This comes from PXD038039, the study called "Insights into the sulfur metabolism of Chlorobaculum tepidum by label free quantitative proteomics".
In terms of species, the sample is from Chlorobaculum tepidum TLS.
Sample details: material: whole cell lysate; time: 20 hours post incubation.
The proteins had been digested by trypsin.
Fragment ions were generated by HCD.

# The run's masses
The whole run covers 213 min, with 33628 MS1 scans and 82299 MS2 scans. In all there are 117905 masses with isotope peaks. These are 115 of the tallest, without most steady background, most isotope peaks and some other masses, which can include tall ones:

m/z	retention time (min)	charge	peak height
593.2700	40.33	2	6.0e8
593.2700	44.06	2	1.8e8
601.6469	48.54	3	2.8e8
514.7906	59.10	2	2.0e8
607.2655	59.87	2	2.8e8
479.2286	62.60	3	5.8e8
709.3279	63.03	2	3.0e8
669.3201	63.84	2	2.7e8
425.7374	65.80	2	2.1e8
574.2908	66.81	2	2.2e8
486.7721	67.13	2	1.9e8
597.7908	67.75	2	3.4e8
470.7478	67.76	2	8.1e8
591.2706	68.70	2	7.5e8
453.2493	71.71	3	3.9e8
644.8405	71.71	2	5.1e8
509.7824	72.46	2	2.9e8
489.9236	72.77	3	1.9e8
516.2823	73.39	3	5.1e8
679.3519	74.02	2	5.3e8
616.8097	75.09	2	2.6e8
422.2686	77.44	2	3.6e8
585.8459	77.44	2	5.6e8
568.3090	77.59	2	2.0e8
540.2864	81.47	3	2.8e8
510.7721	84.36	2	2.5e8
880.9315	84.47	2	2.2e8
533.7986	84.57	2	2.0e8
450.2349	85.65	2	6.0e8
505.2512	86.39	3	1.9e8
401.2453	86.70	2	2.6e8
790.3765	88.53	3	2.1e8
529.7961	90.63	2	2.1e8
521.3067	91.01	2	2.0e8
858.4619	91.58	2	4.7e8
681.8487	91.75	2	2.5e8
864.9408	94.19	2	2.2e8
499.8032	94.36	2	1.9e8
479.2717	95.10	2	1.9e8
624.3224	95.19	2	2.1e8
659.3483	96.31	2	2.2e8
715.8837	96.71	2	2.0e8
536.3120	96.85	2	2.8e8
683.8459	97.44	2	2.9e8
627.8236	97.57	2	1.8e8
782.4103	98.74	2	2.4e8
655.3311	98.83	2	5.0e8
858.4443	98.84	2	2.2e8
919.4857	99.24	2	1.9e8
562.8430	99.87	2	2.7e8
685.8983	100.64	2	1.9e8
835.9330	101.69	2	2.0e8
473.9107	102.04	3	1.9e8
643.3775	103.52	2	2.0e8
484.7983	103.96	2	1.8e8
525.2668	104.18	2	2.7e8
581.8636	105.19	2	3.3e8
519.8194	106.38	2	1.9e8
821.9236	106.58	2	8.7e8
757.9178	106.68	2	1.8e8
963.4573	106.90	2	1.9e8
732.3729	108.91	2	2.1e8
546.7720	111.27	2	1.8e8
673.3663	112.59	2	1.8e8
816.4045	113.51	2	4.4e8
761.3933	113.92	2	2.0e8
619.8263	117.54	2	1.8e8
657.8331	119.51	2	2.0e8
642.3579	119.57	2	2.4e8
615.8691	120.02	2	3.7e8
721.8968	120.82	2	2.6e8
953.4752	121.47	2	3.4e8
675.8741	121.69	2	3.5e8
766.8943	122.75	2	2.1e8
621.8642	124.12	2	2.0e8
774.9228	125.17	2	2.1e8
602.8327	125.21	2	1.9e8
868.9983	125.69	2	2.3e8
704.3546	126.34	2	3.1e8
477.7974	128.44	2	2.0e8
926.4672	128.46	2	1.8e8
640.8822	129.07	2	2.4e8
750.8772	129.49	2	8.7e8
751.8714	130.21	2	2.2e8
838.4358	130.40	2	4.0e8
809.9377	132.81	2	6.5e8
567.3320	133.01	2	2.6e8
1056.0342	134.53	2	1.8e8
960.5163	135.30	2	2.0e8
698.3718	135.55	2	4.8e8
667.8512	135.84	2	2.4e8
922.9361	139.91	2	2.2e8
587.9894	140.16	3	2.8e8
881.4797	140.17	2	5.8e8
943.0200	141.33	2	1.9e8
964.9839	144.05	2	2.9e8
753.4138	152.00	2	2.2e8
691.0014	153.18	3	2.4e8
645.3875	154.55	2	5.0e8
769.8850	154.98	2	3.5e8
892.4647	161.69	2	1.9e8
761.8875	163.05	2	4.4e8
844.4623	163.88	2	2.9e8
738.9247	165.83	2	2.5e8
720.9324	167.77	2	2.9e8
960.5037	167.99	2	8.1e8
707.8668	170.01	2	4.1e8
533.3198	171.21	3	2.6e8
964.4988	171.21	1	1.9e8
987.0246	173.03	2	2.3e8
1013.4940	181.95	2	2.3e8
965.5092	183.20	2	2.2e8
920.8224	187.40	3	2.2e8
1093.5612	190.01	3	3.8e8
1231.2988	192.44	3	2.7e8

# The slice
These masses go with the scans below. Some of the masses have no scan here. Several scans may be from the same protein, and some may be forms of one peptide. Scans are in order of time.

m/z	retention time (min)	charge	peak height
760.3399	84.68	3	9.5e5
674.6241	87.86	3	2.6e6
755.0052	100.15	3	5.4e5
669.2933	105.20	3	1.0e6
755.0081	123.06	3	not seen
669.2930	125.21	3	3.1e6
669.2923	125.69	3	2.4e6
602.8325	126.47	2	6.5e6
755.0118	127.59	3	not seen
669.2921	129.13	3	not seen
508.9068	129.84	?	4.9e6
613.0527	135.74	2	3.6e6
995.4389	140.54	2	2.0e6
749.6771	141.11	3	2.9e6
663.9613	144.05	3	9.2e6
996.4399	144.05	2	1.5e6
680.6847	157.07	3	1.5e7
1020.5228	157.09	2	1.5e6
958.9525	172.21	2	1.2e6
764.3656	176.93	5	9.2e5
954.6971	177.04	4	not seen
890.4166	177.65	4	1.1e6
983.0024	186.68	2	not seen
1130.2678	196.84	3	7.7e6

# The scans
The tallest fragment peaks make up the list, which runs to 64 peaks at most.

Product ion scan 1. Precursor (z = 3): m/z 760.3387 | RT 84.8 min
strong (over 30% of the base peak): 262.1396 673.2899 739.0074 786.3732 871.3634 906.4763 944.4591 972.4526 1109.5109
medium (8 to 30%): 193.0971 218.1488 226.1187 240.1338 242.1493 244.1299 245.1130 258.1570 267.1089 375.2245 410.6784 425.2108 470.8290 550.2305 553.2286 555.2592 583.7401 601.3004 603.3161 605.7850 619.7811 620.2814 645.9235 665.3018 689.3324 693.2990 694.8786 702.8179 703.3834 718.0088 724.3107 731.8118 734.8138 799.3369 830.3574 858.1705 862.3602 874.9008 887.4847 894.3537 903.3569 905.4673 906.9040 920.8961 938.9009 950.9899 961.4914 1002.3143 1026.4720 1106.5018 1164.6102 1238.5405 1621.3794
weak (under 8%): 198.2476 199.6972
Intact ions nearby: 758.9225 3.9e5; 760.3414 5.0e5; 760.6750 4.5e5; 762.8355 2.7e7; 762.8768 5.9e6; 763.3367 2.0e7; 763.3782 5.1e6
Suggested sequence: TREGNDLWHEM[Oxidation]M[Oxidation]ESGVIDK (confidence 99%)
Protein: ATP synthase subunit beta 2 (atpD2, Q8KAC9)
Assigned peaks:
| m/z | ion |
|---|---|
| 244.1299 | y2-H2O |
| 245.1130 | y2-NH3 |
| 258.1570 | b2 |
| 262.1396 | y2 |
| 375.2245 | y3 |
| 555.2592 | b9++ |
| 619.7811 | b10++ |
| 620.2814 | b10++ iso1 |
| 673.2899 | b6 |
| 693.2990 | b11++ |
| 739.0074 | precursor-CH4SO+++ |
| 786.3732 | b7 |
| 894.3537 | b15-H2O++ |
| 903.3569 | b15++ |
| 944.4591 | a8 |
| 972.4526 | b8 |
| 1106.5018 | y10-CH4SO |
| 1109.5109 | b9 |

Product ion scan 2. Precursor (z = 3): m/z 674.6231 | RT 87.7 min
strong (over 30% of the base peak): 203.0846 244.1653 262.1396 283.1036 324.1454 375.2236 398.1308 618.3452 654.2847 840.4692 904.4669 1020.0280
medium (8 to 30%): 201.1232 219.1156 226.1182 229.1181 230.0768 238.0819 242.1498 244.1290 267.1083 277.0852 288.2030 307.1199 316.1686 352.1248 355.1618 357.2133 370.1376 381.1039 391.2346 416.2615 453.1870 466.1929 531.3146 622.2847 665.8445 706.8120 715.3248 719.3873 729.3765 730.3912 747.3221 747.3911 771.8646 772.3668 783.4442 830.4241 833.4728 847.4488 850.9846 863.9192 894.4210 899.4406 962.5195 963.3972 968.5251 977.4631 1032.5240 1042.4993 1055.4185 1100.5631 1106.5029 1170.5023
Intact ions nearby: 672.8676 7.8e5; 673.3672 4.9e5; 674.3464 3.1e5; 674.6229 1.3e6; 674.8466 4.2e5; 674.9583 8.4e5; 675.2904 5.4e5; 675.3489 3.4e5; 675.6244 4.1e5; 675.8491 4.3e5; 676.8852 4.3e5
Suggested sequence: EGNDLWHEM[Oxidation]M[Oxidation]ESGVIDK (confidence 99%)
Protein: ATP synthase subunit beta 2 (atpD2, Q8KAC9)
Assigned peaks:
| m/z | ion |
|---|---|
| 244.1290 | y2-H2O |
| 262.1396 | y2 |
| 283.1036 | b3-H2O |
| 357.2133 | y3-H2O |
| 375.2236 | y3 |
| 398.1308 | b4-H2O |
| 453.1870 | internal WHE |
| 531.3146 | y5 |
| 618.3452 | y6 |
| 622.2847 | y11-CH4SO++ |
| 654.2847 | y11++ |
| 715.3248 | y12-CH4SO++ |
| 729.3765 | y7-H2O |
| 747.3221 | y12++ |
| 747.3911 | y7 |
| 830.4241 | y8-CH4SO |
| 894.4210 | y8 |
| 963.3972 | b8-H2O |
| 977.4631 | y9-CH4SO |
| 1106.5029 | y10-CH4SO |
| 1170.5023 | y10 |
Probable co-eluting peptide: MALQGGAGM[Oxidation]VQLR [z=2] - b2 203.0846, y2 288.2030, b3 316.1686, y3 416.2615, y6 719.3873, y8 847.4488, y9 904.4669, y10 1032.5240

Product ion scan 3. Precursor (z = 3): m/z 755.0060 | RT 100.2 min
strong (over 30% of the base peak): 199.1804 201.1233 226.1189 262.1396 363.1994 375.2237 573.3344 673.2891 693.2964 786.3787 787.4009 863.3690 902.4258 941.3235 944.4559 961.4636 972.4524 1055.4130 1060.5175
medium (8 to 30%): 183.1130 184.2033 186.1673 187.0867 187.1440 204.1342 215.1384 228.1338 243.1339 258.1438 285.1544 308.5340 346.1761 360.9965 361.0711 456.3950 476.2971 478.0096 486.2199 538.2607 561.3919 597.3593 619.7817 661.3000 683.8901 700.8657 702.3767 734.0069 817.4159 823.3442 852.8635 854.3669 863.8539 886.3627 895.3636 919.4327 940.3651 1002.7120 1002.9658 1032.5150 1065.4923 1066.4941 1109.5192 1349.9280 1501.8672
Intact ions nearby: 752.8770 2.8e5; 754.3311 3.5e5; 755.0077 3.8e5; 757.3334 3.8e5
Relative to scan 1, this peptide measures about 16.00 Da lighter. Recurring here: that scan's b6, b7, b8, b9, b10++, b11++, y2 and y3. Moved by the same mass, divided by the ion's charge: that scan's b15++ to 895.3636.
Suggested sequence: TREGNDLWHEM[Oxidation]MESGVIDK (confidence 95%)
Protein: ATP synthase subunit beta 2 (atpD2, Q8KAC9)
Assigned peaks:
| m/z | ion |
|---|---|
| 262.1396 | y2 |
| 375.2237 | y3 |
| 619.7817 | b10++ |
| 673.2891 | b6 |
| 693.2964 | b11++ |
| 786.3787 | b7 |
| 823.3442 | b13++ |
| 886.3627 | b15-H2O++ |
| 895.3636 | b15++ |
| 944.4559 | a8 |
| 961.4636 | y9-CH4SO |
| 972.4524 | b8 |
| 1109.5192 | b9 |

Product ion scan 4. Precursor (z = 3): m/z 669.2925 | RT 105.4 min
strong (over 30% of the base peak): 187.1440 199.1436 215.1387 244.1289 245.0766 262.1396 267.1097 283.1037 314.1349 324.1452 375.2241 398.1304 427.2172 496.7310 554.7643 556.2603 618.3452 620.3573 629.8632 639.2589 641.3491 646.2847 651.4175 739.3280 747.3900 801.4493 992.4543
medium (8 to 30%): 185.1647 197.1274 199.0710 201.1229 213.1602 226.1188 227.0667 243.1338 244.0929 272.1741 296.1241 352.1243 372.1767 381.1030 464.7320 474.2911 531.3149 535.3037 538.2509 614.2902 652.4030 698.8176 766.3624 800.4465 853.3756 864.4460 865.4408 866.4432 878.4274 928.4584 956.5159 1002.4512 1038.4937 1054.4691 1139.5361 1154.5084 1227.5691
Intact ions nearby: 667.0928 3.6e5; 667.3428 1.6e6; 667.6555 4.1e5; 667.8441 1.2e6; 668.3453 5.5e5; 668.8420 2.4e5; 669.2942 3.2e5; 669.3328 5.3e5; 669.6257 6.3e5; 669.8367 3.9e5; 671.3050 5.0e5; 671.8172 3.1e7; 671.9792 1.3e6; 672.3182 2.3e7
Compared with scan 2, the neutral mass is about 15.99 Da lighter. Shared peaks include scan 2's y2, y3, y5, y6 and y7. Shifted by that mass, divided by the ion's charge: scan 2's y8 to 878.4274, y10 to 1154.5084, y11++ to 646.2847, y12++ to 739.3280.
Suggested sequence: EGNDLWHEM[Oxidation]MESGVIDK (confidence 95%)
Protein: ATP synthase subunit beta 2 (atpD2, Q8KAC9)
Assigned peaks:
| m/z | ion |
|---|---|
| 244.1289 | y2-H2O |
| 262.1396 | y2 |
| 283.1037 | b3-H2O |
| 375.2241 | y3 |
| 398.1304 | b4-H2O |
| 474.2911 | y4 |
| 531.3149 | y5 |
| 614.2902 | y11-CH4SO++ |
| 618.3452 | y6 |
| 646.2847 | y11++ |
| 739.3280 | y12++ |
| 747.3900 | y7 |
| 853.3756 | y14++ |
| 878.4274 | y8 |
| 1154.5084 | y10 |
| 1227.5691 | y11-CH4SO |

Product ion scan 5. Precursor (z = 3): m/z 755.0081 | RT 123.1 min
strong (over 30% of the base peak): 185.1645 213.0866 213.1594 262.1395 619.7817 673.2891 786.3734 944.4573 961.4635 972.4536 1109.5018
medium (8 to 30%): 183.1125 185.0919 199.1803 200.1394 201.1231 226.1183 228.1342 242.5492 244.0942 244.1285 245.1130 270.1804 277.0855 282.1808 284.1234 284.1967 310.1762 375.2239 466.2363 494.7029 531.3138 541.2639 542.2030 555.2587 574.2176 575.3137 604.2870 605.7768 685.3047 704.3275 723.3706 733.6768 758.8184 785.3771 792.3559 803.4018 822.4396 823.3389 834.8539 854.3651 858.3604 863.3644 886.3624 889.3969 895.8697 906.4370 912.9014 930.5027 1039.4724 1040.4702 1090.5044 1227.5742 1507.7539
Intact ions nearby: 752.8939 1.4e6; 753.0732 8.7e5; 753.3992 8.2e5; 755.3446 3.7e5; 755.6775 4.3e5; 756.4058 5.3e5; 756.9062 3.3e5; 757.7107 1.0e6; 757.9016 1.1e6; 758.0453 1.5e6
Same precursor as scan 3, but 23 min later. A modification may sit on another residue here, which would move the fragments between the two sites. The peaks in common include that scan's b6, b7, b8, b9, b10++, b13++, y2 and y3.
Suggested sequence: TREGNDLWHEMM[Oxidation]ESGVIDK (confidence 90%); else TREGNDLWHEM[Oxidation]MESGVIDK (confidence 10%)
Protein: ATP synthase subunit beta 2 (atpD2, Q8KAC9)
Assigned peaks (first sequence):
| m/z | ion |
|---|---|
| 244.1285 | y2-H2O |
| 245.1130 | y2-NH3 |
| 262.1395 | y2 |
| 270.1804 | internal GVI |
| 375.2239 | y3 |
| 531.3138 | y5 |
| 555.2587 | b9++ |
| 619.7817 | b10++ |
| 673.2891 | b6 |
| 685.3047 | b11++ |
| 733.6768 | precursor-CH4SO+++ |
| 758.8184 | b12++ |
| 786.3734 | b7 |
| 823.3389 | b13++ |
| 886.3624 | b15-H2O++ |
| 944.4573 | a8 |
| 961.4635 | y9-CH4SO |
| 972.4536 | b8 |
| 1090.5044 | y10-CH4SO |
| 1109.5018 | b9 |
| 1227.5742 | y11-CH4SO |

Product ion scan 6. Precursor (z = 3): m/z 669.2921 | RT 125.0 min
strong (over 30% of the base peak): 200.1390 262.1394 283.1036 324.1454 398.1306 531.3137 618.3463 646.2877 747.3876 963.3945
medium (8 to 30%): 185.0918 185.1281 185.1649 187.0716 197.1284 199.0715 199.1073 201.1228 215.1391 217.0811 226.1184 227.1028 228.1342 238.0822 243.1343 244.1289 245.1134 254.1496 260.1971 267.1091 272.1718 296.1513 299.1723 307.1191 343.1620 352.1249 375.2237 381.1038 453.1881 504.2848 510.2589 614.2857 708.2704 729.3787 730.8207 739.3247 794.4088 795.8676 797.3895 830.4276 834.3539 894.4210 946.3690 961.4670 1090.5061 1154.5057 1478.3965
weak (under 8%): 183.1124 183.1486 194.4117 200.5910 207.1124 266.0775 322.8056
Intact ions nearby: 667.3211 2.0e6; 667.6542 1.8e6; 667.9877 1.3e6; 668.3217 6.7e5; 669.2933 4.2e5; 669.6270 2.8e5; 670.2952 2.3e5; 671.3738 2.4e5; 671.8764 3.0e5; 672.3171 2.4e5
Same precursor as scan 4, but 20 min later. A modification may sit on another residue here, which would move the fragments between the two sites. Recurring here: that scan's y2, y3, y5, y6, y7, y10, y11++ and y12++.
Suggested sequence: EGNDLWHEMM[Oxidation]ESGVIDK (confidence 98%)
Protein: ATP synthase subunit beta 2 (atpD2, Q8KAC9)
Assigned peaks:
| m/z | ion |
|---|---|
| 187.0716 | b2 |
| 199.0715 | internal ES-H2O |
| 217.0811 | internal ES |
| 244.1289 | y2-H2O |
| 245.1134 | y2-NH3 |
| 262.1394 | y2 |
| 267.1091 | internal HE |
| 283.1036 | b3-H2O |
| 296.1513 | internal WH-CO |
| 324.1454 | internal WH |
| 343.1620 | internal NDL |
| 375.2237 | y3 |
| 398.1306 | b4-H2O |
| 453.1881 | internal WHE |
| 531.3137 | y5 |
| 614.2857 | y11-CH4SO++ |
| 618.3463 | y6 |
| 646.2877 | y11++ |
| 729.3787 | y7-H2O |
| 739.3247 | y12++ |
| 747.3876 | y7 |
| 795.8676 | y13++ |
| 830.4276 | y8-CH4SO |
| 834.3539 | b7-H2O |
| 894.4210 | y8 |
| 961.4670 | y9-CH4SO |
| 963.3945 | b8-H2O |
| 1090.5061 | y10-CH4SO |
| 1154.5057 | y10 |

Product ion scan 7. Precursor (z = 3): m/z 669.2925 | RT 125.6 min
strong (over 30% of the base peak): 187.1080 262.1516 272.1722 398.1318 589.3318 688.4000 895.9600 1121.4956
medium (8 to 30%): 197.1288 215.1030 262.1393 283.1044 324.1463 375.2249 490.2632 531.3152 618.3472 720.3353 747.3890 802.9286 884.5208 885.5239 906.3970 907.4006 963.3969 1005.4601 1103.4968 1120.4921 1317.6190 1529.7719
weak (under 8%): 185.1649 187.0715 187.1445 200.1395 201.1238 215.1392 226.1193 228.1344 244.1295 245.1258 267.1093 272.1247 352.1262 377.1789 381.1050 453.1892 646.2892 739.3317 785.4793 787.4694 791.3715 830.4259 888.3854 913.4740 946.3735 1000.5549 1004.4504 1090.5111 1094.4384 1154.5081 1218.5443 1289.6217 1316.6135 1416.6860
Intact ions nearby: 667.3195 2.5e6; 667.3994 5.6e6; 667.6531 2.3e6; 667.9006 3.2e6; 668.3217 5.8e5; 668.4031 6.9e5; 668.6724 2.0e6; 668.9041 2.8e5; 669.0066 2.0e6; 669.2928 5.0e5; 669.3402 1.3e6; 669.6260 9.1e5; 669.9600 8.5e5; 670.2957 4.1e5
Same precursor as scan 4, but 20 min later. A modification may sit on another residue here, which would move the fragments between the two sites. Recurring here: scan 4's y2, y3, y5, y6, y7, y10, y11++ and y12++.
Suggested sequence: EGNDLWHEMM[Oxidation]ESGVIDK (confidence 95%)
Protein: ATP synthase subunit beta 2 (atpD2, Q8KAC9)
Assigned peaks:
| m/z | ion |
|---|---|
| 187.0715 | b2 |
| 244.1295 | y2-H2O |
| 262.1393 | y2 |
| 283.1044 | b3-H2O |
| 375.2249 | y3 |
| 398.1318 | b4-H2O |
| 531.3152 | y5 |
| 618.3472 | y6 |
| 646.2892 | y11++ |
| 739.3317 | y12++ |
| 747.3890 | y7 |
| 830.4259 | y8-CH4SO |
| 963.3969 | b8-H2O |
| 1090.5111 | y10-CH4SO |
| 1094.4384 | b9-H2O |
| 1154.5081 | y10 |
Probable co-eluting peptide: DVGEGYRLDDPVVVIDSR [z=3] - b2 215.1030, y2 262.1516, b3 272.1247, y3 377.1789, y4 490.2632, y5 589.3318, y6 688.4000, y7 787.4694, y8 884.5208, b9 1005.4601, b10 1120.4921, b12 1316.6135

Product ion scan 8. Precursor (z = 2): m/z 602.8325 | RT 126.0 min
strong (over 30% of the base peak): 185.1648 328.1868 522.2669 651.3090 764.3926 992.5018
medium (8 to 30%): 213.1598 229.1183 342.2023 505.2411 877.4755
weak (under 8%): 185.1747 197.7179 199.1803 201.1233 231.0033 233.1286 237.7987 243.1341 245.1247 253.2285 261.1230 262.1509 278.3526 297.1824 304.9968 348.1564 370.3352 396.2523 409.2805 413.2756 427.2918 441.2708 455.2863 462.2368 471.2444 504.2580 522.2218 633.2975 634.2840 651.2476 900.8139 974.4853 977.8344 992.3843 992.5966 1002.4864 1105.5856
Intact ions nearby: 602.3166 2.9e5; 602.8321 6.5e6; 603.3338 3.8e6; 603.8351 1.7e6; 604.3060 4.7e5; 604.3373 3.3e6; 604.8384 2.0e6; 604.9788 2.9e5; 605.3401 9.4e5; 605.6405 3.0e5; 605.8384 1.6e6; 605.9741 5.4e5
Suggested sequence: VIDLLEPYSR (confidence 99%)
Protein: ATP synthase subunit beta 2 (atpD2, Q8KAC9)
Assigned peaks:
| m/z | ion |
|---|---|
| 185.1648 | a2 |
| 201.1233 | internal ID-CO |
| 213.1598 | b2 |
| 229.1183 | internal ID |
| 233.1286 | internal PY-CO |
| 243.1341 | internal LE |
| 245.1247 | y2-NH3 |
| 261.1230 | internal PY |
| 262.1509 | y2 |
| 328.1868 | b3 |
| 342.2023 | internal IDL |
| 348.1564 | internal PYS |
| 413.2756 | a4 |
| 441.2708 | b4 |
| 455.2863 | internal IDLL |
| 471.2444 | internal DLLE |
| 504.2580 | y4-H2O |
| 505.2411 | y4-NH3 |
| 522.2669 | y4 |
| 633.2975 | y5-H2O |
| 634.2840 | y5-NH3 |
| 651.3090 | y5 |
| 764.3926 | y6 |
| 877.4755 | y7 |
| 974.4853 | y8-H2O |
| 992.5018 | y8 |
| 1105.5856 | y9 |

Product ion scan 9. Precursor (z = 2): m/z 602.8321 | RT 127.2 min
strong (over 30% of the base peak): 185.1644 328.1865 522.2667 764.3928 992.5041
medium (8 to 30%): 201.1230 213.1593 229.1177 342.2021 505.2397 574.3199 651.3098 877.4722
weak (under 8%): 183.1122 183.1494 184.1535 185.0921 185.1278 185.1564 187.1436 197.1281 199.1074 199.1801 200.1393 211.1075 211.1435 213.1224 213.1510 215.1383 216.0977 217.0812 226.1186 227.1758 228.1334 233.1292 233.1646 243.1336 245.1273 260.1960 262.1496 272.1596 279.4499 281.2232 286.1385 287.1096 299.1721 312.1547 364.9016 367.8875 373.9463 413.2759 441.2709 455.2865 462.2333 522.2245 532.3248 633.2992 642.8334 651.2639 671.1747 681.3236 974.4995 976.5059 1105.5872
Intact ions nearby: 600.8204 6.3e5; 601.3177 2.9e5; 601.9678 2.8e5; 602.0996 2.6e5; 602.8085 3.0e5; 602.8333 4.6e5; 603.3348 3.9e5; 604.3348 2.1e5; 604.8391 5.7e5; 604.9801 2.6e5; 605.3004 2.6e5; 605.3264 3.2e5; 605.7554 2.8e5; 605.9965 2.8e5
The same precursor as scan 8. Recurring here: scan 8's b4, y2, y4, y5, y6, y7, y8 and y9.
Suggested sequence: VIDLLEPYSR (confidence 99%)
Protein: ATP synthase subunit beta 2 (atpD2, Q8KAC9)
Assigned peaks:
| m/z | ion |
|---|---|
| 185.1644 | a2 |
| 199.1801 | internal LL-CO |
| 201.1230 | internal ID-CO |
| 213.1593 | b2 |
| 215.1383 | internal LE-CO |
| 227.1758 | internal LL |
| 229.1177 | internal ID |
| 243.1336 | internal LE |
| 245.1273 | y2-NH3 |
| 262.1496 | y2 |
| 328.1865 | b3 |
| 342.2021 | internal IDL |
| 413.2759 | a4 |
| 441.2709 | b4 |
| 455.2865 | internal IDLL |
| 505.2397 | y4-NH3 |
| 522.2667 | y4 |
| 633.2992 | y5-H2O |
| 651.3098 | y5 |
| 764.3928 | y6 |
| 877.4722 | y7 |
| 974.4995 | y8-H2O |
| 992.5041 | y8 |
| 1105.5872 | y9 |

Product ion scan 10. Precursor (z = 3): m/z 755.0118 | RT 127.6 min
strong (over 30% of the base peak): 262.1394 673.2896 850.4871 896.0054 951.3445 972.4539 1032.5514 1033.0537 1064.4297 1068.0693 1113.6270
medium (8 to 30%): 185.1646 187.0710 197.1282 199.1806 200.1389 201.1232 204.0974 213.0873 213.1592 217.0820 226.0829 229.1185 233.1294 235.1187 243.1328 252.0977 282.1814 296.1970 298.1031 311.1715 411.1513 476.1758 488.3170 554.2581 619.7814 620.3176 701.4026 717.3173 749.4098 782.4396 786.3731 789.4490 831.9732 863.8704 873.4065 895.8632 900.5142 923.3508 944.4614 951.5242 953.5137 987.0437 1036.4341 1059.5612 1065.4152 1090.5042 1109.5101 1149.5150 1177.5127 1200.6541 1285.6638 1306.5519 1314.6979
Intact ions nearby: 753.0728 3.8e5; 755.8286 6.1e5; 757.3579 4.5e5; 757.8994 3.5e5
Suggested sequence: TREGNDLWHEM[Oxidation]MESGVIDK (confidence 45%); else TREGNDLWHEMM[Oxidation]ESGVIDK (confidence 45%)
Protein: ATP synthase subunit beta 2 (atpD2, Q8KAC9)
Assigned peaks (first sequence):
| m/z | ion |
|---|---|
| 262.1394 | y2 |
| 619.7814 | b10++ |
| 673.2896 | b6 |
| 786.3731 | b7 |
| 944.4614 | a8 |
| 972.4539 | b8 |
| 1090.5042 | y10-CH4SO |
| 1109.5101 | b9 |

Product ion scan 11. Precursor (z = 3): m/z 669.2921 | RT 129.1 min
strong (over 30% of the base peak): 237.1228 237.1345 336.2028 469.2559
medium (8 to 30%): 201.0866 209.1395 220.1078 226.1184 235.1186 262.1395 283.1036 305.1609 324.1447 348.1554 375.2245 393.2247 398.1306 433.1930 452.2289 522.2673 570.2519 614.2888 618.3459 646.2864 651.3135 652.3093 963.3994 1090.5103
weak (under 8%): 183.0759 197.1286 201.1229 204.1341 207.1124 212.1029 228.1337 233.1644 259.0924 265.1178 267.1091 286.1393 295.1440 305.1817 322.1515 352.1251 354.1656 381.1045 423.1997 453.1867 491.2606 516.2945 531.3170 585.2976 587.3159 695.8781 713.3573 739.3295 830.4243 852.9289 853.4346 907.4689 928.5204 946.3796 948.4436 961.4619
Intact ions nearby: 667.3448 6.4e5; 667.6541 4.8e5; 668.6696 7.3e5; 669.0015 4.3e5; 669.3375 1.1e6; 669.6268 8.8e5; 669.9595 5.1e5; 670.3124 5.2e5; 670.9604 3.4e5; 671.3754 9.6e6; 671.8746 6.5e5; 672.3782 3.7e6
Suggested sequence: EGNDLWHEMM[Oxidation]ESGVIDK (confidence 50%); else EGNDLWHEM[Oxidation]MESGVIDK (confidence 40%)
Protein: ATP synthase subunit beta 2 (atpD2, Q8KAC9)
Assigned peaks (first sequence):
| m/z | ion |
|---|---|
| 262.1395 | y2 |
| 283.1036 | b3-H2O |
| 375.2245 | y3 |
| 398.1306 | b4-H2O |
| 531.3170 | y5 |
| 614.2888 | y11-CH4SO++ |
| 618.3459 | y6 |
| 646.2864 | y11++ |
| 739.3295 | y12++ |
| 830.4243 | y8-CH4SO |
| 961.4619 | y9-CH4SO |
| 963.3994 | b8-H2O |
| 1090.5103 | y10-CH4SO |

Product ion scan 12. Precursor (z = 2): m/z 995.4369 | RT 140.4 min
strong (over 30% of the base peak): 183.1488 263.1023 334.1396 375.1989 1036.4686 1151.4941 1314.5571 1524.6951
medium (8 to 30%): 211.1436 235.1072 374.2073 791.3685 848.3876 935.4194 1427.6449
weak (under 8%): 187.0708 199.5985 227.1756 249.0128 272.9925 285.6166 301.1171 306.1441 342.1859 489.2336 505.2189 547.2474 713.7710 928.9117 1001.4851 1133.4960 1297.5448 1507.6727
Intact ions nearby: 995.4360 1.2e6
Suggested sequence: FDAMPLYDTSGPFGDAER as its M+1 isotope (confidence 90%)
Protein: Phosphomethylpyrimidine synthase (thiC, Q8KCH9)
Assigned peaks:
| m/z | ion |
|---|---|
| 183.1488 | internal PL-CO |
| 187.0708 | internal DA |
| 211.1436 | internal PL |
| 235.1072 | a2 |
| 263.1023 | b2 |
| 306.1441 | a3 |
| 334.1396 | b3 |
| 342.1859 | internal MPL |
| 374.2073 | internal PLY |
| 375.1989 | y3 |
| 489.2336 | internal PLYD |
| 547.2474 | y5 |
| 791.3685 | y7 |
| 848.3876 | y8 |
| 935.4194 | y9 |
| 1036.4686 | y10 |
| 1151.4941 | y11 |
| 1314.5571 | y12 |
| 1427.6449 | y13 |
| 1507.6727 | y14-NH3 |
| 1524.6951 | y14 |

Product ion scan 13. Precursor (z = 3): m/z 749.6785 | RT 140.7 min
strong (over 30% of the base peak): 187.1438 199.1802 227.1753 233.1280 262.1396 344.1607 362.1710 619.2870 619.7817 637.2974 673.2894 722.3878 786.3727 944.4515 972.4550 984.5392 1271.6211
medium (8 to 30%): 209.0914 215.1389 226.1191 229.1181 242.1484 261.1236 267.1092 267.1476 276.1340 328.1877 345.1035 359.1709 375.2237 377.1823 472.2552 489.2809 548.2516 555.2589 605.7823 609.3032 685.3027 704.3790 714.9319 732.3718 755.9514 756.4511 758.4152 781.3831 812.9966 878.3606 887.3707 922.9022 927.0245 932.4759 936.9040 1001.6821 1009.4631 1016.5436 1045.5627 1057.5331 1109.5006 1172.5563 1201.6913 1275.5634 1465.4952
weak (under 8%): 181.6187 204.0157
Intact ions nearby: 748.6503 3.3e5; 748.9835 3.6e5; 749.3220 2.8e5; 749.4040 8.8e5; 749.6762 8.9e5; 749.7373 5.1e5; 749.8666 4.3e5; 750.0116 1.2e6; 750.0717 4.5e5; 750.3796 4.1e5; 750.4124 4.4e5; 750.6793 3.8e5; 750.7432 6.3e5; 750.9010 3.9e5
Compared with scan 3, this peptide measures about 15.98 Da lighter. Recurring here: that scan's b6, b7, b8, b9, b10++, y2 and y3. Shifted by that mass, divided by the ion's charge: that scan's b11++ to 685.3027, b15++ to 887.3707.
Suggested sequence: TREGNDLWHEMMESGVIDK (confidence 99%)
Protein: ATP synthase subunit beta 2 (atpD2, Q8KAC9)
Assigned peaks:
| m/z | ion |
|---|---|
| 262.1396 | y2 |
| 328.1877 | internal VID |
| 375.2237 | y3 |
| 555.2589 | b9++ |
| 619.7817 | b10++ |
| 673.2894 | b6 |
| 685.3027 | b11++ |
| 786.3727 | b7 |
| 878.3606 | b15-H2O++ |
| 887.3707 | b15++ |
| 936.9040 | b16++ |
| 944.4515 | a8 |
| 972.4550 | b8 |
| 1009.4631 | y9 |
| 1109.5006 | b9 |
| 1275.5634 | y11 |

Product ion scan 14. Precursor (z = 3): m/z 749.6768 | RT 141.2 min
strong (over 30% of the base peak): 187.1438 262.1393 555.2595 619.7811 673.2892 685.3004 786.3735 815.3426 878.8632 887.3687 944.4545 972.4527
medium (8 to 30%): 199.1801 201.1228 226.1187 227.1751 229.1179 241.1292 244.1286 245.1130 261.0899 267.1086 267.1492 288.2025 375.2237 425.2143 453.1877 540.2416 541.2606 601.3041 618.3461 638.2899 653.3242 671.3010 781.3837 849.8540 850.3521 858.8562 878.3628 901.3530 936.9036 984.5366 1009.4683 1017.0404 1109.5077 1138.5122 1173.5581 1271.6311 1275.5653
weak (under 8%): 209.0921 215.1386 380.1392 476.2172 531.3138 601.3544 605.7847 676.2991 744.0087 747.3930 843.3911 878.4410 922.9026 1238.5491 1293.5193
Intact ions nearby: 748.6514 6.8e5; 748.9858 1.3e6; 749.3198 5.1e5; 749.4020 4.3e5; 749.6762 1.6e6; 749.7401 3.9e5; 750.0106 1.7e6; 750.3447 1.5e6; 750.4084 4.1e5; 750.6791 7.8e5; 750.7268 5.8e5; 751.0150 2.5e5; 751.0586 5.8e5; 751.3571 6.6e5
Same precursor as scan 13. Shared peaks include scan 13's b10++, b11++, b15++, b16++, y2, y3, y9 and y11.
Suggested sequence: TREGNDLWHEMMESGVIDK (confidence 99%)
Protein: ATP synthase subunit beta 2 (atpD2, Q8KAC9)
Assigned peaks:
| m/z | ion |
|---|---|
| 201.1228 | internal DL-CO |
| 229.1179 | internal DL |
| 241.1292 | b2-NH3 |
| 244.1286 | y2-H2O |
| 245.1130 | y2-NH3 |
| 261.0899 | internal EM |
| 262.1393 | y2 |
| 267.1086 | internal HE |
| 375.2237 | y3 |
| 453.1877 | internal WHE |
| 531.3138 | y5 |
| 555.2595 | b9++ |
| 618.3461 | y6 |
| 619.7811 | b10++ |
| 638.2899 | y11++ |
| 673.2892 | b6 |
| 676.2991 | b11-H2O++ |
| 685.3004 | b11++ |
| 747.3930 | y7 |
| 786.3735 | b7 |
| 815.3426 | b13++ |
| 849.8540 | b14-H2O++ |
| 850.3521 | b14-NH3++ |
| 858.8562 | b14++ |
| 878.3628 | b15-H2O++ |
| 878.8632 | b15-NH3++ |
| 887.3687 | b15++ |
| 936.9036 | b16++ |
| 944.4545 | a8 |
| 972.4527 | b8 |
| 1009.4683 | y9 |
| 1109.5077 | b9 |
| 1138.5122 | y10 |
| 1238.5491 | b10 |
| 1275.5653 | y11 |

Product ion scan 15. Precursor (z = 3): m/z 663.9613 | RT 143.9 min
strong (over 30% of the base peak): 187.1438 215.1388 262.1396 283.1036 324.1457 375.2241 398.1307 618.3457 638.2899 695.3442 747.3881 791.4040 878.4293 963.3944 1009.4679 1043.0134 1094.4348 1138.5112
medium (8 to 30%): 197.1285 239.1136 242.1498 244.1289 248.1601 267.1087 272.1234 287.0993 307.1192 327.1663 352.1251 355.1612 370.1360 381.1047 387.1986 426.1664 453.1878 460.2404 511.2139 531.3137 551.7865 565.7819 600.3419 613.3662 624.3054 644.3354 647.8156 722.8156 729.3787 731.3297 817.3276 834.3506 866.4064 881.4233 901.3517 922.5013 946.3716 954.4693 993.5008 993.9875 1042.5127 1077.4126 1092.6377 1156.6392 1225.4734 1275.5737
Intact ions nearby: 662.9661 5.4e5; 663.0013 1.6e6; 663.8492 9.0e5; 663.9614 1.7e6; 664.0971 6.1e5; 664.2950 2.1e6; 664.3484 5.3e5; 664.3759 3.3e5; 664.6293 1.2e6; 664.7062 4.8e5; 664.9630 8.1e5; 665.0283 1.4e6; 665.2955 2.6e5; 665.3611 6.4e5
Compared with scan 6, this peptide measures about 15.99 Da lighter. Shared peaks include that scan's y2, y3, y5, y6 and y7. Shifted by that mass, divided by the ion's charge: scan 6's y8 to 878.4293, y10 to 1138.5112, y11++ to 638.2899, y12++ to 731.3297.
Suggested sequence: EGNDLWHEMMESGVIDK (confidence 99%)
Protein: ATP synthase subunit beta 2 (atpD2, Q8KAC9)
Assigned peaks:
| m/z | ion |
|---|---|
| 239.1136 | internal HE-CO |
| 244.1289 | y2-H2O |
| 262.1396 | y2 |
| 267.1087 | internal HE |
| 283.1036 | b3-H2O |
| 287.0993 | internal GND |
| 324.1457 | internal WH |
| 375.2241 | y3 |
| 398.1307 | b4-H2O |
| 453.1878 | internal WHE |
| 511.2139 | b5-H2O |
| 531.3137 | y5 |
| 618.3457 | y6 |
| 638.2899 | y11++ |
| 722.8156 | y12-NH3++ |
| 729.3787 | y7-H2O |
| 731.3297 | y12++ |
| 747.3881 | y7 |
| 834.3506 | b7-H2O |
| 878.4293 | y8 |
| 963.3944 | b8-H2O |
| 1009.4679 | y9 |
| 1094.4348 | b9-H2O |
| 1138.5112 | y10 |
| 1225.4734 | b10-H2O |
| 1275.5737 | y11 |

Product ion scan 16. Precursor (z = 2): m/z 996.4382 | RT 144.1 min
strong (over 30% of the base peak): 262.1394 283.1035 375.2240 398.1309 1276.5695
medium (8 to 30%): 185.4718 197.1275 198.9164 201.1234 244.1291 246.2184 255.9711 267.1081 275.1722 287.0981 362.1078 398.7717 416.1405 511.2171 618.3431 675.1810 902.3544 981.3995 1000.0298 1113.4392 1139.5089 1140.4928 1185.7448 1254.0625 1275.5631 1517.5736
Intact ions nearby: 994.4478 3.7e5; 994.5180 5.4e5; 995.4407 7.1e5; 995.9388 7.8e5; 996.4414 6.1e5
Suggested sequence: EGNDLWHEMMESGVIDK as its M+2 isotope (confidence 90%)
Protein: ATP synthase subunit beta 2 (atpD2, Q8KAC9)
Assigned peaks:
| m/z | ion |
|---|---|
| 244.1291 | y2-H2O |
| 262.1394 | y2 |
| 267.1081 | internal HE |
| 283.1035 | b3-H2O |
| 287.0981 | internal GND |
| 375.2240 | y3 |
| 398.1309 | b4-H2O |
| 416.1405 | b4 |
| 511.2171 | b5-H2O |
| 618.3431 | y6 |
| 981.3995 | b8 |
| 1275.5631 | y11 |
| 1276.5695 | y11 iso1 |

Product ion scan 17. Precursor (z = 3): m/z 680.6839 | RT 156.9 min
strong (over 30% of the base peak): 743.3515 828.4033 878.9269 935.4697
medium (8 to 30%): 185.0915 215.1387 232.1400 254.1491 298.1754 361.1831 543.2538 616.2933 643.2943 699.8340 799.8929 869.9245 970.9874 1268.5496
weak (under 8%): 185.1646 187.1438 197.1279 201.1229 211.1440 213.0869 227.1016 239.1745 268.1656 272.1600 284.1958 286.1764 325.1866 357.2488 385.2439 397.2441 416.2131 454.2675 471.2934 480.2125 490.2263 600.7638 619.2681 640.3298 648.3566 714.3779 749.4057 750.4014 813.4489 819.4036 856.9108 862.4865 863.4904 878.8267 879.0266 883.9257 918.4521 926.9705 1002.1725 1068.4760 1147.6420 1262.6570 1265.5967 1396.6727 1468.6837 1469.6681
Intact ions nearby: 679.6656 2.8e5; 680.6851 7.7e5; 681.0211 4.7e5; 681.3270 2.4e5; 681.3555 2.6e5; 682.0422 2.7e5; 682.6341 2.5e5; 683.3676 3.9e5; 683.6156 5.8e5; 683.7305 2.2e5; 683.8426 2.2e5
Suggested sequence: VALTGLSIAEYFREEEGR (confidence 99%)
Protein: ATP synthase subunit beta 2 (atpD2, Q8KAC9)
Assigned peaks:
| m/z | ion |
|---|---|
| 187.1438 | internal LT-CO |
| 197.1279 | internal LT-H2O |
| 201.1229 | internal LS |
| 215.1387 | internal LT |
| 232.1400 | y2 |
| 254.1491 | internal LTG-H2O |
| 268.1656 | internal ALT-H2O |
| 272.1600 | internal LTG |
| 284.1958 | b3 |
| 286.1764 | internal ALT |
| 357.2488 | a4 |
| 361.1831 | y3 |
| 385.2439 | b4 |
| 490.2263 | y4 |
| 543.2538 | y8++ |
| 619.2681 | y5 |
| 643.2943 | y10++ |
| 699.8340 | y11++ |
| 743.3515 | y12++ |
| 799.8929 | y13++ |
| 819.4036 | y14-H2O++ |
| 828.4033 | y14++ |
| 869.9245 | y15-H2O++ |
| 878.9269 | y15++ |
| 935.4697 | y16++ |
| 970.9874 | y17++ |
| 1068.4760 | y8-NH3 |
| 1268.5496 | y10-NH3 |

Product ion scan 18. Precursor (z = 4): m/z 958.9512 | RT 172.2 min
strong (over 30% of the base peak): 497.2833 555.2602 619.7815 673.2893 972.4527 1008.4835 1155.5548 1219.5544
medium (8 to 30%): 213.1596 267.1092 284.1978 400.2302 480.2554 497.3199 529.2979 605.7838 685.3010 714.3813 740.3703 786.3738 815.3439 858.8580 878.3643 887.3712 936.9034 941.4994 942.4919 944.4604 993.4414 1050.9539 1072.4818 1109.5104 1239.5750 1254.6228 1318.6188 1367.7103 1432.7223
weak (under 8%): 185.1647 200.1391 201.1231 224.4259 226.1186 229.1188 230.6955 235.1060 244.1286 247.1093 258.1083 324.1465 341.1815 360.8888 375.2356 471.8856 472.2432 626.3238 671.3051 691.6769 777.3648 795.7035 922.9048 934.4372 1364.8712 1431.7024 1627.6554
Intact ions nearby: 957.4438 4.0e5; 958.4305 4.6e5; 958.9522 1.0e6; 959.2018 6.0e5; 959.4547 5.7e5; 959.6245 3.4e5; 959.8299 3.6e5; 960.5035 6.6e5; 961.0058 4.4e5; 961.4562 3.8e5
Suggested sequence: TREGNDLWHEMMESGVIDKTALVFGQM[Oxidation]NEPPGAR as its M+1 isotope (confidence 99%)
Protein: ATP synthase subunit beta 2 (atpD2, Q8KAC9)
Assigned peaks:
| m/z | ion |
|---|---|
| 185.1647 | internal VI-CO |
| 201.1231 | internal DL-CO |
| 213.1596 | internal VI |
| 226.1186 | internal PGA |
| 229.1188 | internal DL |
| 244.1286 | internal DK |
| 267.1092 | internal HE |
| 284.1978 | internal ALV |
| 324.1465 | internal WH |
| 400.2302 | y4 |
| 480.2554 | y5-NH3 |
| 497.2833 | y5 |
| 555.2602 | b9++ |
| 619.7815 | b10++ |
| 626.3238 | y6 |
| 673.2893 | b6 |
| 685.3010 | b11++ |
| 740.3703 | y7 |
| 786.3738 | b7 |
| 815.3439 | b13++ |
| 858.8580 | b14++ |
| 878.3643 | b15-H2O++ |
| 887.3712 | b15++ |
| 936.9034 | b16++ |
| 944.4604 | a8 |
| 972.4527 | b8 |
| 993.4414 | b17++ |
| 1008.4835 | y10-CH4SO |
| 1050.9539 | b18++ |
| 1072.4818 | y10 |
| 1109.5104 | b9 |
| 1155.5548 | y11-CH4SO |
| 1219.5544 | y11 |
| 1254.6228 | y12-CH4SO |
| 1318.6188 | y12 |
| 1367.7103 | y13-CH4SO |
| 1431.7024 | y13 |

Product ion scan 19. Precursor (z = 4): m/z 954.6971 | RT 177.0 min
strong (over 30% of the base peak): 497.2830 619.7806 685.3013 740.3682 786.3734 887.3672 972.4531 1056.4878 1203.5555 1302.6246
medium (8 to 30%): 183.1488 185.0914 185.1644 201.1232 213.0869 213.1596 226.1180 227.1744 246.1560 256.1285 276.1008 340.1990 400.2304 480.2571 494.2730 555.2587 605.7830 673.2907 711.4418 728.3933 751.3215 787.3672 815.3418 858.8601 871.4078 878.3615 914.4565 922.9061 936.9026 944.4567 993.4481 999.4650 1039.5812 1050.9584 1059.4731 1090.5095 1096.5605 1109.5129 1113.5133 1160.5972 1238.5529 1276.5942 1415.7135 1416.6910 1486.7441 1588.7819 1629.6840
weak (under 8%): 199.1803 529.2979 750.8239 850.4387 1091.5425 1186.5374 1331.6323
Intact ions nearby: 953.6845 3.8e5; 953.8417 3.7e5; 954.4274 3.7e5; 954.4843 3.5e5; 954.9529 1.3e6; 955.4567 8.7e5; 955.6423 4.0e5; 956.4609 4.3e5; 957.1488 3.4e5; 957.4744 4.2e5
Against scan 13, the neutral mass is about 1568.75 Da heavier. The peaks in common include scan 13's b7, b8, b9, b9++, b10++, b11++, b15++ and b16++.
Suggested sequence: TREGNDLWHEMMESGVIDKTALVFGQMNEPPGAR (confidence 90%)
Protein: ATP synthase subunit beta 2 (atpD2, Q8KAC9)
Assigned peaks:
| m/z | ion |
|---|---|
| 185.1644 | internal VI-CO |
| 213.1596 | internal VI |
| 226.1180 | internal PGA |
| 246.1560 | y2 |
| 400.2304 | y4 |
| 480.2571 | y5-NH3 |
| 497.2830 | y5 |
| 555.2587 | b9++ |
| 619.7806 | b10++ |
| 673.2907 | b6 |
| 685.3013 | b11++ |
| 740.3682 | y7 |
| 750.8239 | b12++ |
| 786.3734 | b7 |
| 815.3418 | b13++ |
| 858.8601 | b14++ |
| 871.4078 | y8 |
| 878.3615 | b15-H2O++ |
| 887.3672 | b15++ |
| 936.9026 | b16++ |
| 944.4567 | a8 |
| 972.4531 | b8 |
| 993.4481 | b17++ |
| 999.4650 | y9 |
| 1050.9584 | b18++ |
| 1056.4878 | y10 |
| 1109.5129 | b9 |
| 1186.5374 | y11-NH3 |
| 1203.5555 | y11 |
| 1238.5529 | b10 |
| 1302.6246 | y12 |
| 1415.7135 | y13 |
| 1486.7441 | y14 |
| 1629.6840 | b13 |

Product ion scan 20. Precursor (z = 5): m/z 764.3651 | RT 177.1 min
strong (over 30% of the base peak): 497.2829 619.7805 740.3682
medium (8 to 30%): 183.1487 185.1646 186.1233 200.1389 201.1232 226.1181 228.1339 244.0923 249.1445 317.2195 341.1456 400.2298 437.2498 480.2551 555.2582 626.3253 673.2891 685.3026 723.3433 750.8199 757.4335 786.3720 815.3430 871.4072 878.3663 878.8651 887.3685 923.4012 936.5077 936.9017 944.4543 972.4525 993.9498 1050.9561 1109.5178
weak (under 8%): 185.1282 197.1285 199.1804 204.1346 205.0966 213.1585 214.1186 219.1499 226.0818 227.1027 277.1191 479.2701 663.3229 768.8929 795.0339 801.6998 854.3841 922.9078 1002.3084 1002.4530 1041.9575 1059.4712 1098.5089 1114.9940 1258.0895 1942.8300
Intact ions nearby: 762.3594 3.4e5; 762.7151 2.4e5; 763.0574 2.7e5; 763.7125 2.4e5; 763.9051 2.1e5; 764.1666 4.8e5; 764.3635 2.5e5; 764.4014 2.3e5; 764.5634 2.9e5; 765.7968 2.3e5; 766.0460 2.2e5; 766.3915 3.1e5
Suggested sequence: TREGNDLWHEMMESGVIDKTALVFGQMNEPPGAR as its M+2 isotope (confidence 98%)
Protein: ATP synthase subunit beta 2 (atpD2, Q8KAC9)
Assigned peaks:
| m/z | ion |
|---|---|
| 185.1282 | internal AL |
| 185.1646 | internal VI-CO |
| 205.0966 | internal FG |
| 213.1585 | internal VI |
| 226.0818 | internal NE-H2O |
| 226.1181 | internal PGA |
| 227.1027 | internal EP |
| 244.0923 | internal NE |
| 249.1445 | y5++ |
| 341.1456 | internal NEP |
| 400.2298 | y4 |
| 480.2551 | y5-NH3 |
| 497.2829 | y5 |
| 555.2582 | b9++ |
| 619.7805 | b10++ |
| 626.3253 | y6 |
| 673.2891 | b6 |
| 685.3026 | b11++ |
| 723.3433 | y7-NH3 |
| 740.3682 | y7 |
| 750.8199 | b12++ |
| 786.3720 | b7 |
| 815.3430 | b13++ |
| 854.3841 | y8-NH3 |
| 871.4072 | y8 |
| 878.3663 | b15-H2O++ |
| 878.8651 | b15-H2O++ iso1 |
| 887.3685 | b15++ |
| 936.9017 | b16++ |
| 944.4543 | a8 |
| 972.4525 | b8 |
| 1041.9575 | b18-H2O++ |
| 1050.9561 | b18++ |
| 1109.5178 | b9 |

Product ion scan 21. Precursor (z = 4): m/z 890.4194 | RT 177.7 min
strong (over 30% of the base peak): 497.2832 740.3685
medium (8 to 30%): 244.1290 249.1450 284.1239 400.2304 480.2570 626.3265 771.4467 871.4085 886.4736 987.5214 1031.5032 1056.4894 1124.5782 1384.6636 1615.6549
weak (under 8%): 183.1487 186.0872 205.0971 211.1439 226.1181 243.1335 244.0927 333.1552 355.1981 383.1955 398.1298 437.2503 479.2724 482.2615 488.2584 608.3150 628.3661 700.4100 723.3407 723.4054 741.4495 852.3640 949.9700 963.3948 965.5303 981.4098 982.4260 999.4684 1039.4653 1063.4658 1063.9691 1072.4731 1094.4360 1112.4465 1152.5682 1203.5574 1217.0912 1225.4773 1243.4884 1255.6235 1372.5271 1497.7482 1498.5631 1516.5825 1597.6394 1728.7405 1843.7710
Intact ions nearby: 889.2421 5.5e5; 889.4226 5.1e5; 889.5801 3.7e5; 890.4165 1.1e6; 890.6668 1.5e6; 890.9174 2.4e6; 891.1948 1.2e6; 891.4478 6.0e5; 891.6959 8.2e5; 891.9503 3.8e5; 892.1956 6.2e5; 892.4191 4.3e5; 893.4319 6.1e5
Compared with scan 19, the neutral mass is about 257.11 Da lighter. The peaks in common include that scan's y4, y5, y7, y8, y9, y10 and y11.
Suggested sequence: EGNDLWHEMMESGVIDKTALVFGQMNEPPGAR (confidence 99%)
Protein: ATP synthase subunit beta 2 (atpD2, Q8KAC9)
Assigned peaks:
| m/z | ion |
|---|---|
| 186.0872 | internal GQ |
| 205.0971 | internal FG |
| 226.1181 | internal PGA |
| 244.0927 | internal NE |
| 244.1290 | internal DK |
| 249.1450 | y5++ |
| 333.1552 | internal FGQ |
| 398.1298 | b4-H2O |
| 400.2304 | y4 |
| 480.2570 | y5-NH3 |
| 497.2832 | y5 |
| 608.3150 | y6-H2O |
| 626.3265 | y6 |
| 723.3407 | y7-NH3 |
| 740.3685 | y7 |
| 852.3640 | b7 |
| 871.4085 | y8 |
| 963.3948 | b8-H2O |
| 981.4098 | b8 |
| 999.4684 | y9 |
| 1039.4653 | y10-NH3 |
| 1056.4894 | y10 |
| 1063.4658 | b19-H2O++ |
| 1063.9691 | b19-NH3++ |
| 1072.4731 | b19++ |
| 1094.4360 | b9-H2O |
| 1112.4465 | b9 |
| 1203.5574 | y11 |
| 1225.4773 | b10-H2O |
| 1243.4884 | b10 |
| 1372.5271 | b11 |
| 1498.5631 | b13-H2O |
| 1516.5825 | b13 |
| 1597.6394 | b14-H2O |
| 1615.6549 | b14 |
| 1728.7405 | b15 |
| 1843.7710 | b16 |
Probable co-eluting peptide: LPADVVQLEYELEYGTDKIEMHTDALVQGQR [z=4] - b2 211.1439, y4 488.2584, y6 700.4100, b7 723.4054, y7 771.4467, y8 886.4736, b9 965.5303, y9 987.5214, y10 1124.5782, y11 1255.6235, y12 1384.6636, y13 1497.7482

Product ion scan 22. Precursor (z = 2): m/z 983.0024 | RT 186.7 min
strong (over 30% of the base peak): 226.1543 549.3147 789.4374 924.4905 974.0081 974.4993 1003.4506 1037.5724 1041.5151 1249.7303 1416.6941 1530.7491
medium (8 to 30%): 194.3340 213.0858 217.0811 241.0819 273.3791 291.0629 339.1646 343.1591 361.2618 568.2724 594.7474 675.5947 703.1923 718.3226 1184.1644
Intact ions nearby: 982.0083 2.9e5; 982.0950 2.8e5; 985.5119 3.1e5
Suggested sequence: EEEGRDVLLFIDNIFR (confidence 90%)
Protein: ATP synthase subunit beta 2 (atpD2, Q8KAC9)
Assigned peaks:
| m/z | ion |
|---|---|
| 241.0819 | b2-H2O |
| 343.1591 | internal IDN |
| 549.3147 | y4 |
| 789.4374 | y13++ |
| 924.4905 | y7 |
| 974.0081 | precursor-H2O++ |
| 974.4993 | precursor-NH3++ |
| 1037.5724 | y8 |
| 1041.5151 | b9 |
| 1249.7303 | y10 |
| 1416.6941 | b12 |
| 1530.7491 | b13 |

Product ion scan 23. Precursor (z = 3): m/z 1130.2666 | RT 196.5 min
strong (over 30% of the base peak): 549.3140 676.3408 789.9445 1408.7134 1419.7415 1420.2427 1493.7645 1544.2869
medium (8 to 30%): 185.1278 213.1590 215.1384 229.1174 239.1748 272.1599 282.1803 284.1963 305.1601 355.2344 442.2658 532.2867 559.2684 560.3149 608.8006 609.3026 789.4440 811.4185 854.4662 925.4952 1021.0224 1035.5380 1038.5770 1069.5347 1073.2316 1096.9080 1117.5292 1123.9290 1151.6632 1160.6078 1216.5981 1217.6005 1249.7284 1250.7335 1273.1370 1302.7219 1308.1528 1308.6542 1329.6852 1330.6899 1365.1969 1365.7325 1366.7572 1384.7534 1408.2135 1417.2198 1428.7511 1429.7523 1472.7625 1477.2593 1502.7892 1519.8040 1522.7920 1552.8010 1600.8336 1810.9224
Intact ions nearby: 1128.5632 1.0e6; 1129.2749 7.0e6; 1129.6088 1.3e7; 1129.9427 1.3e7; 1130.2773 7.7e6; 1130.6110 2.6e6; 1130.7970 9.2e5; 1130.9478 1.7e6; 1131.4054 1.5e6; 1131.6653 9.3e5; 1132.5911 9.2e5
Suggested sequence: VALTGLSIAEYFREEEGRDVLLFIDNIFR as its M+3 isotope (confidence 60%)
Protein: ATP synthase subunit beta 2 (atpD2, Q8KAC9), if the peptide is right
Assigned peaks:
| m/z | ion |
|---|---|
| 284.1963 | b3 |
| 305.1601 | y2-NH3 |
| 442.2658 | b5 |
| 532.2867 | y4-NH3 |
| 549.3140 | y4 |
| 789.4440 | y13++ |
| 789.9445 | y13++ iso1 |
| 1249.7284 | y10 |
| 1250.7335 | y10 iso1 |
| 1472.7625 | y24++ |

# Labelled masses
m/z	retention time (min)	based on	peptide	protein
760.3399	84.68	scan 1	TREGNDLWHEM[Oxidation]M[Oxidation]ESGVIDK	atpD2
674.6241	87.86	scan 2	EGNDLWHEM[Oxidation]M[Oxidation]ESGVIDK	atpD2
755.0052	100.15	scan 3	TREGNDLWHEM[Oxidation]MESGVIDK	atpD2
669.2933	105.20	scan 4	EGNDLWHEM[Oxidation]MESGVIDK	atpD2
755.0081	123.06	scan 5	TREGNDLWHEMM[Oxidation]ESGVIDK (site uncertain)	atpD2
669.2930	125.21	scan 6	EGNDLWHEMM[Oxidation]ESGVIDK	atpD2
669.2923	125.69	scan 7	EGNDLWHEMM[Oxidation]ESGVIDK	atpD2
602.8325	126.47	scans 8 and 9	VIDLLEPYSR	atpD2
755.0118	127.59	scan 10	TREGNDLWHEM[Oxidation]MESGVIDK (site uncertain)	atpD2
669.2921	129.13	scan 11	EGNDLWHEMM[Oxidation]ESGVIDK (site uncertain)	atpD2
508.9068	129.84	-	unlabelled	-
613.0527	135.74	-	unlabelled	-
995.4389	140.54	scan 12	FDAMPLYDTSGPFGDAER as its M+1 isotope	thiC
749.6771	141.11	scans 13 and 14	TREGNDLWHEMMESGVIDK	atpD2
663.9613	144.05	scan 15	EGNDLWHEMMESGVIDK	atpD2
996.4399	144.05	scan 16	EGNDLWHEMMESGVIDK as its M+2 isotope	atpD2
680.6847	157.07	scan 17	VALTGLSIAEYFREEEGR	atpD2
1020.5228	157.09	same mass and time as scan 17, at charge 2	VALTGLSIAEYFREEEGR	atpD2
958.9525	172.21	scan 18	TREGNDLWHEMMESGVIDKTALVFGQM[Oxidation]NEPPGAR as its M+1 isotope	atpD2
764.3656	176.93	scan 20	TREGNDLWHEMMESGVIDKTALVFGQMNEPPGAR as its M+2 isotope	atpD2
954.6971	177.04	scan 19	TREGNDLWHEMMESGVIDKTALVFGQMNEPPGAR	atpD2
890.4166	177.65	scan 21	EGNDLWHEMMESGVIDKTALVFGQMNEPPGAR	atpD2
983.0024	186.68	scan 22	EEEGRDVLLFIDNIFR	atpD2
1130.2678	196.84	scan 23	VALTGLSIAEYFREEEGRDVLLFIDNIFR as its M+3 isotope (uncertain)	atpD2, if the peptide is right

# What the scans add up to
- Scans 1, 2, 3, 4, 5, 6, 7, 8, 9, 10, 11, 13, 14, 15, 16, 17, 18, 19, 20, 21 and 22: 7 peptides of ATP synthase subunit beta 2 (atpD2, Q8KAC9). These scans cover residues 134-143, 185-218 and 221-249 of its 462 residues. Scan 23 may belong here too.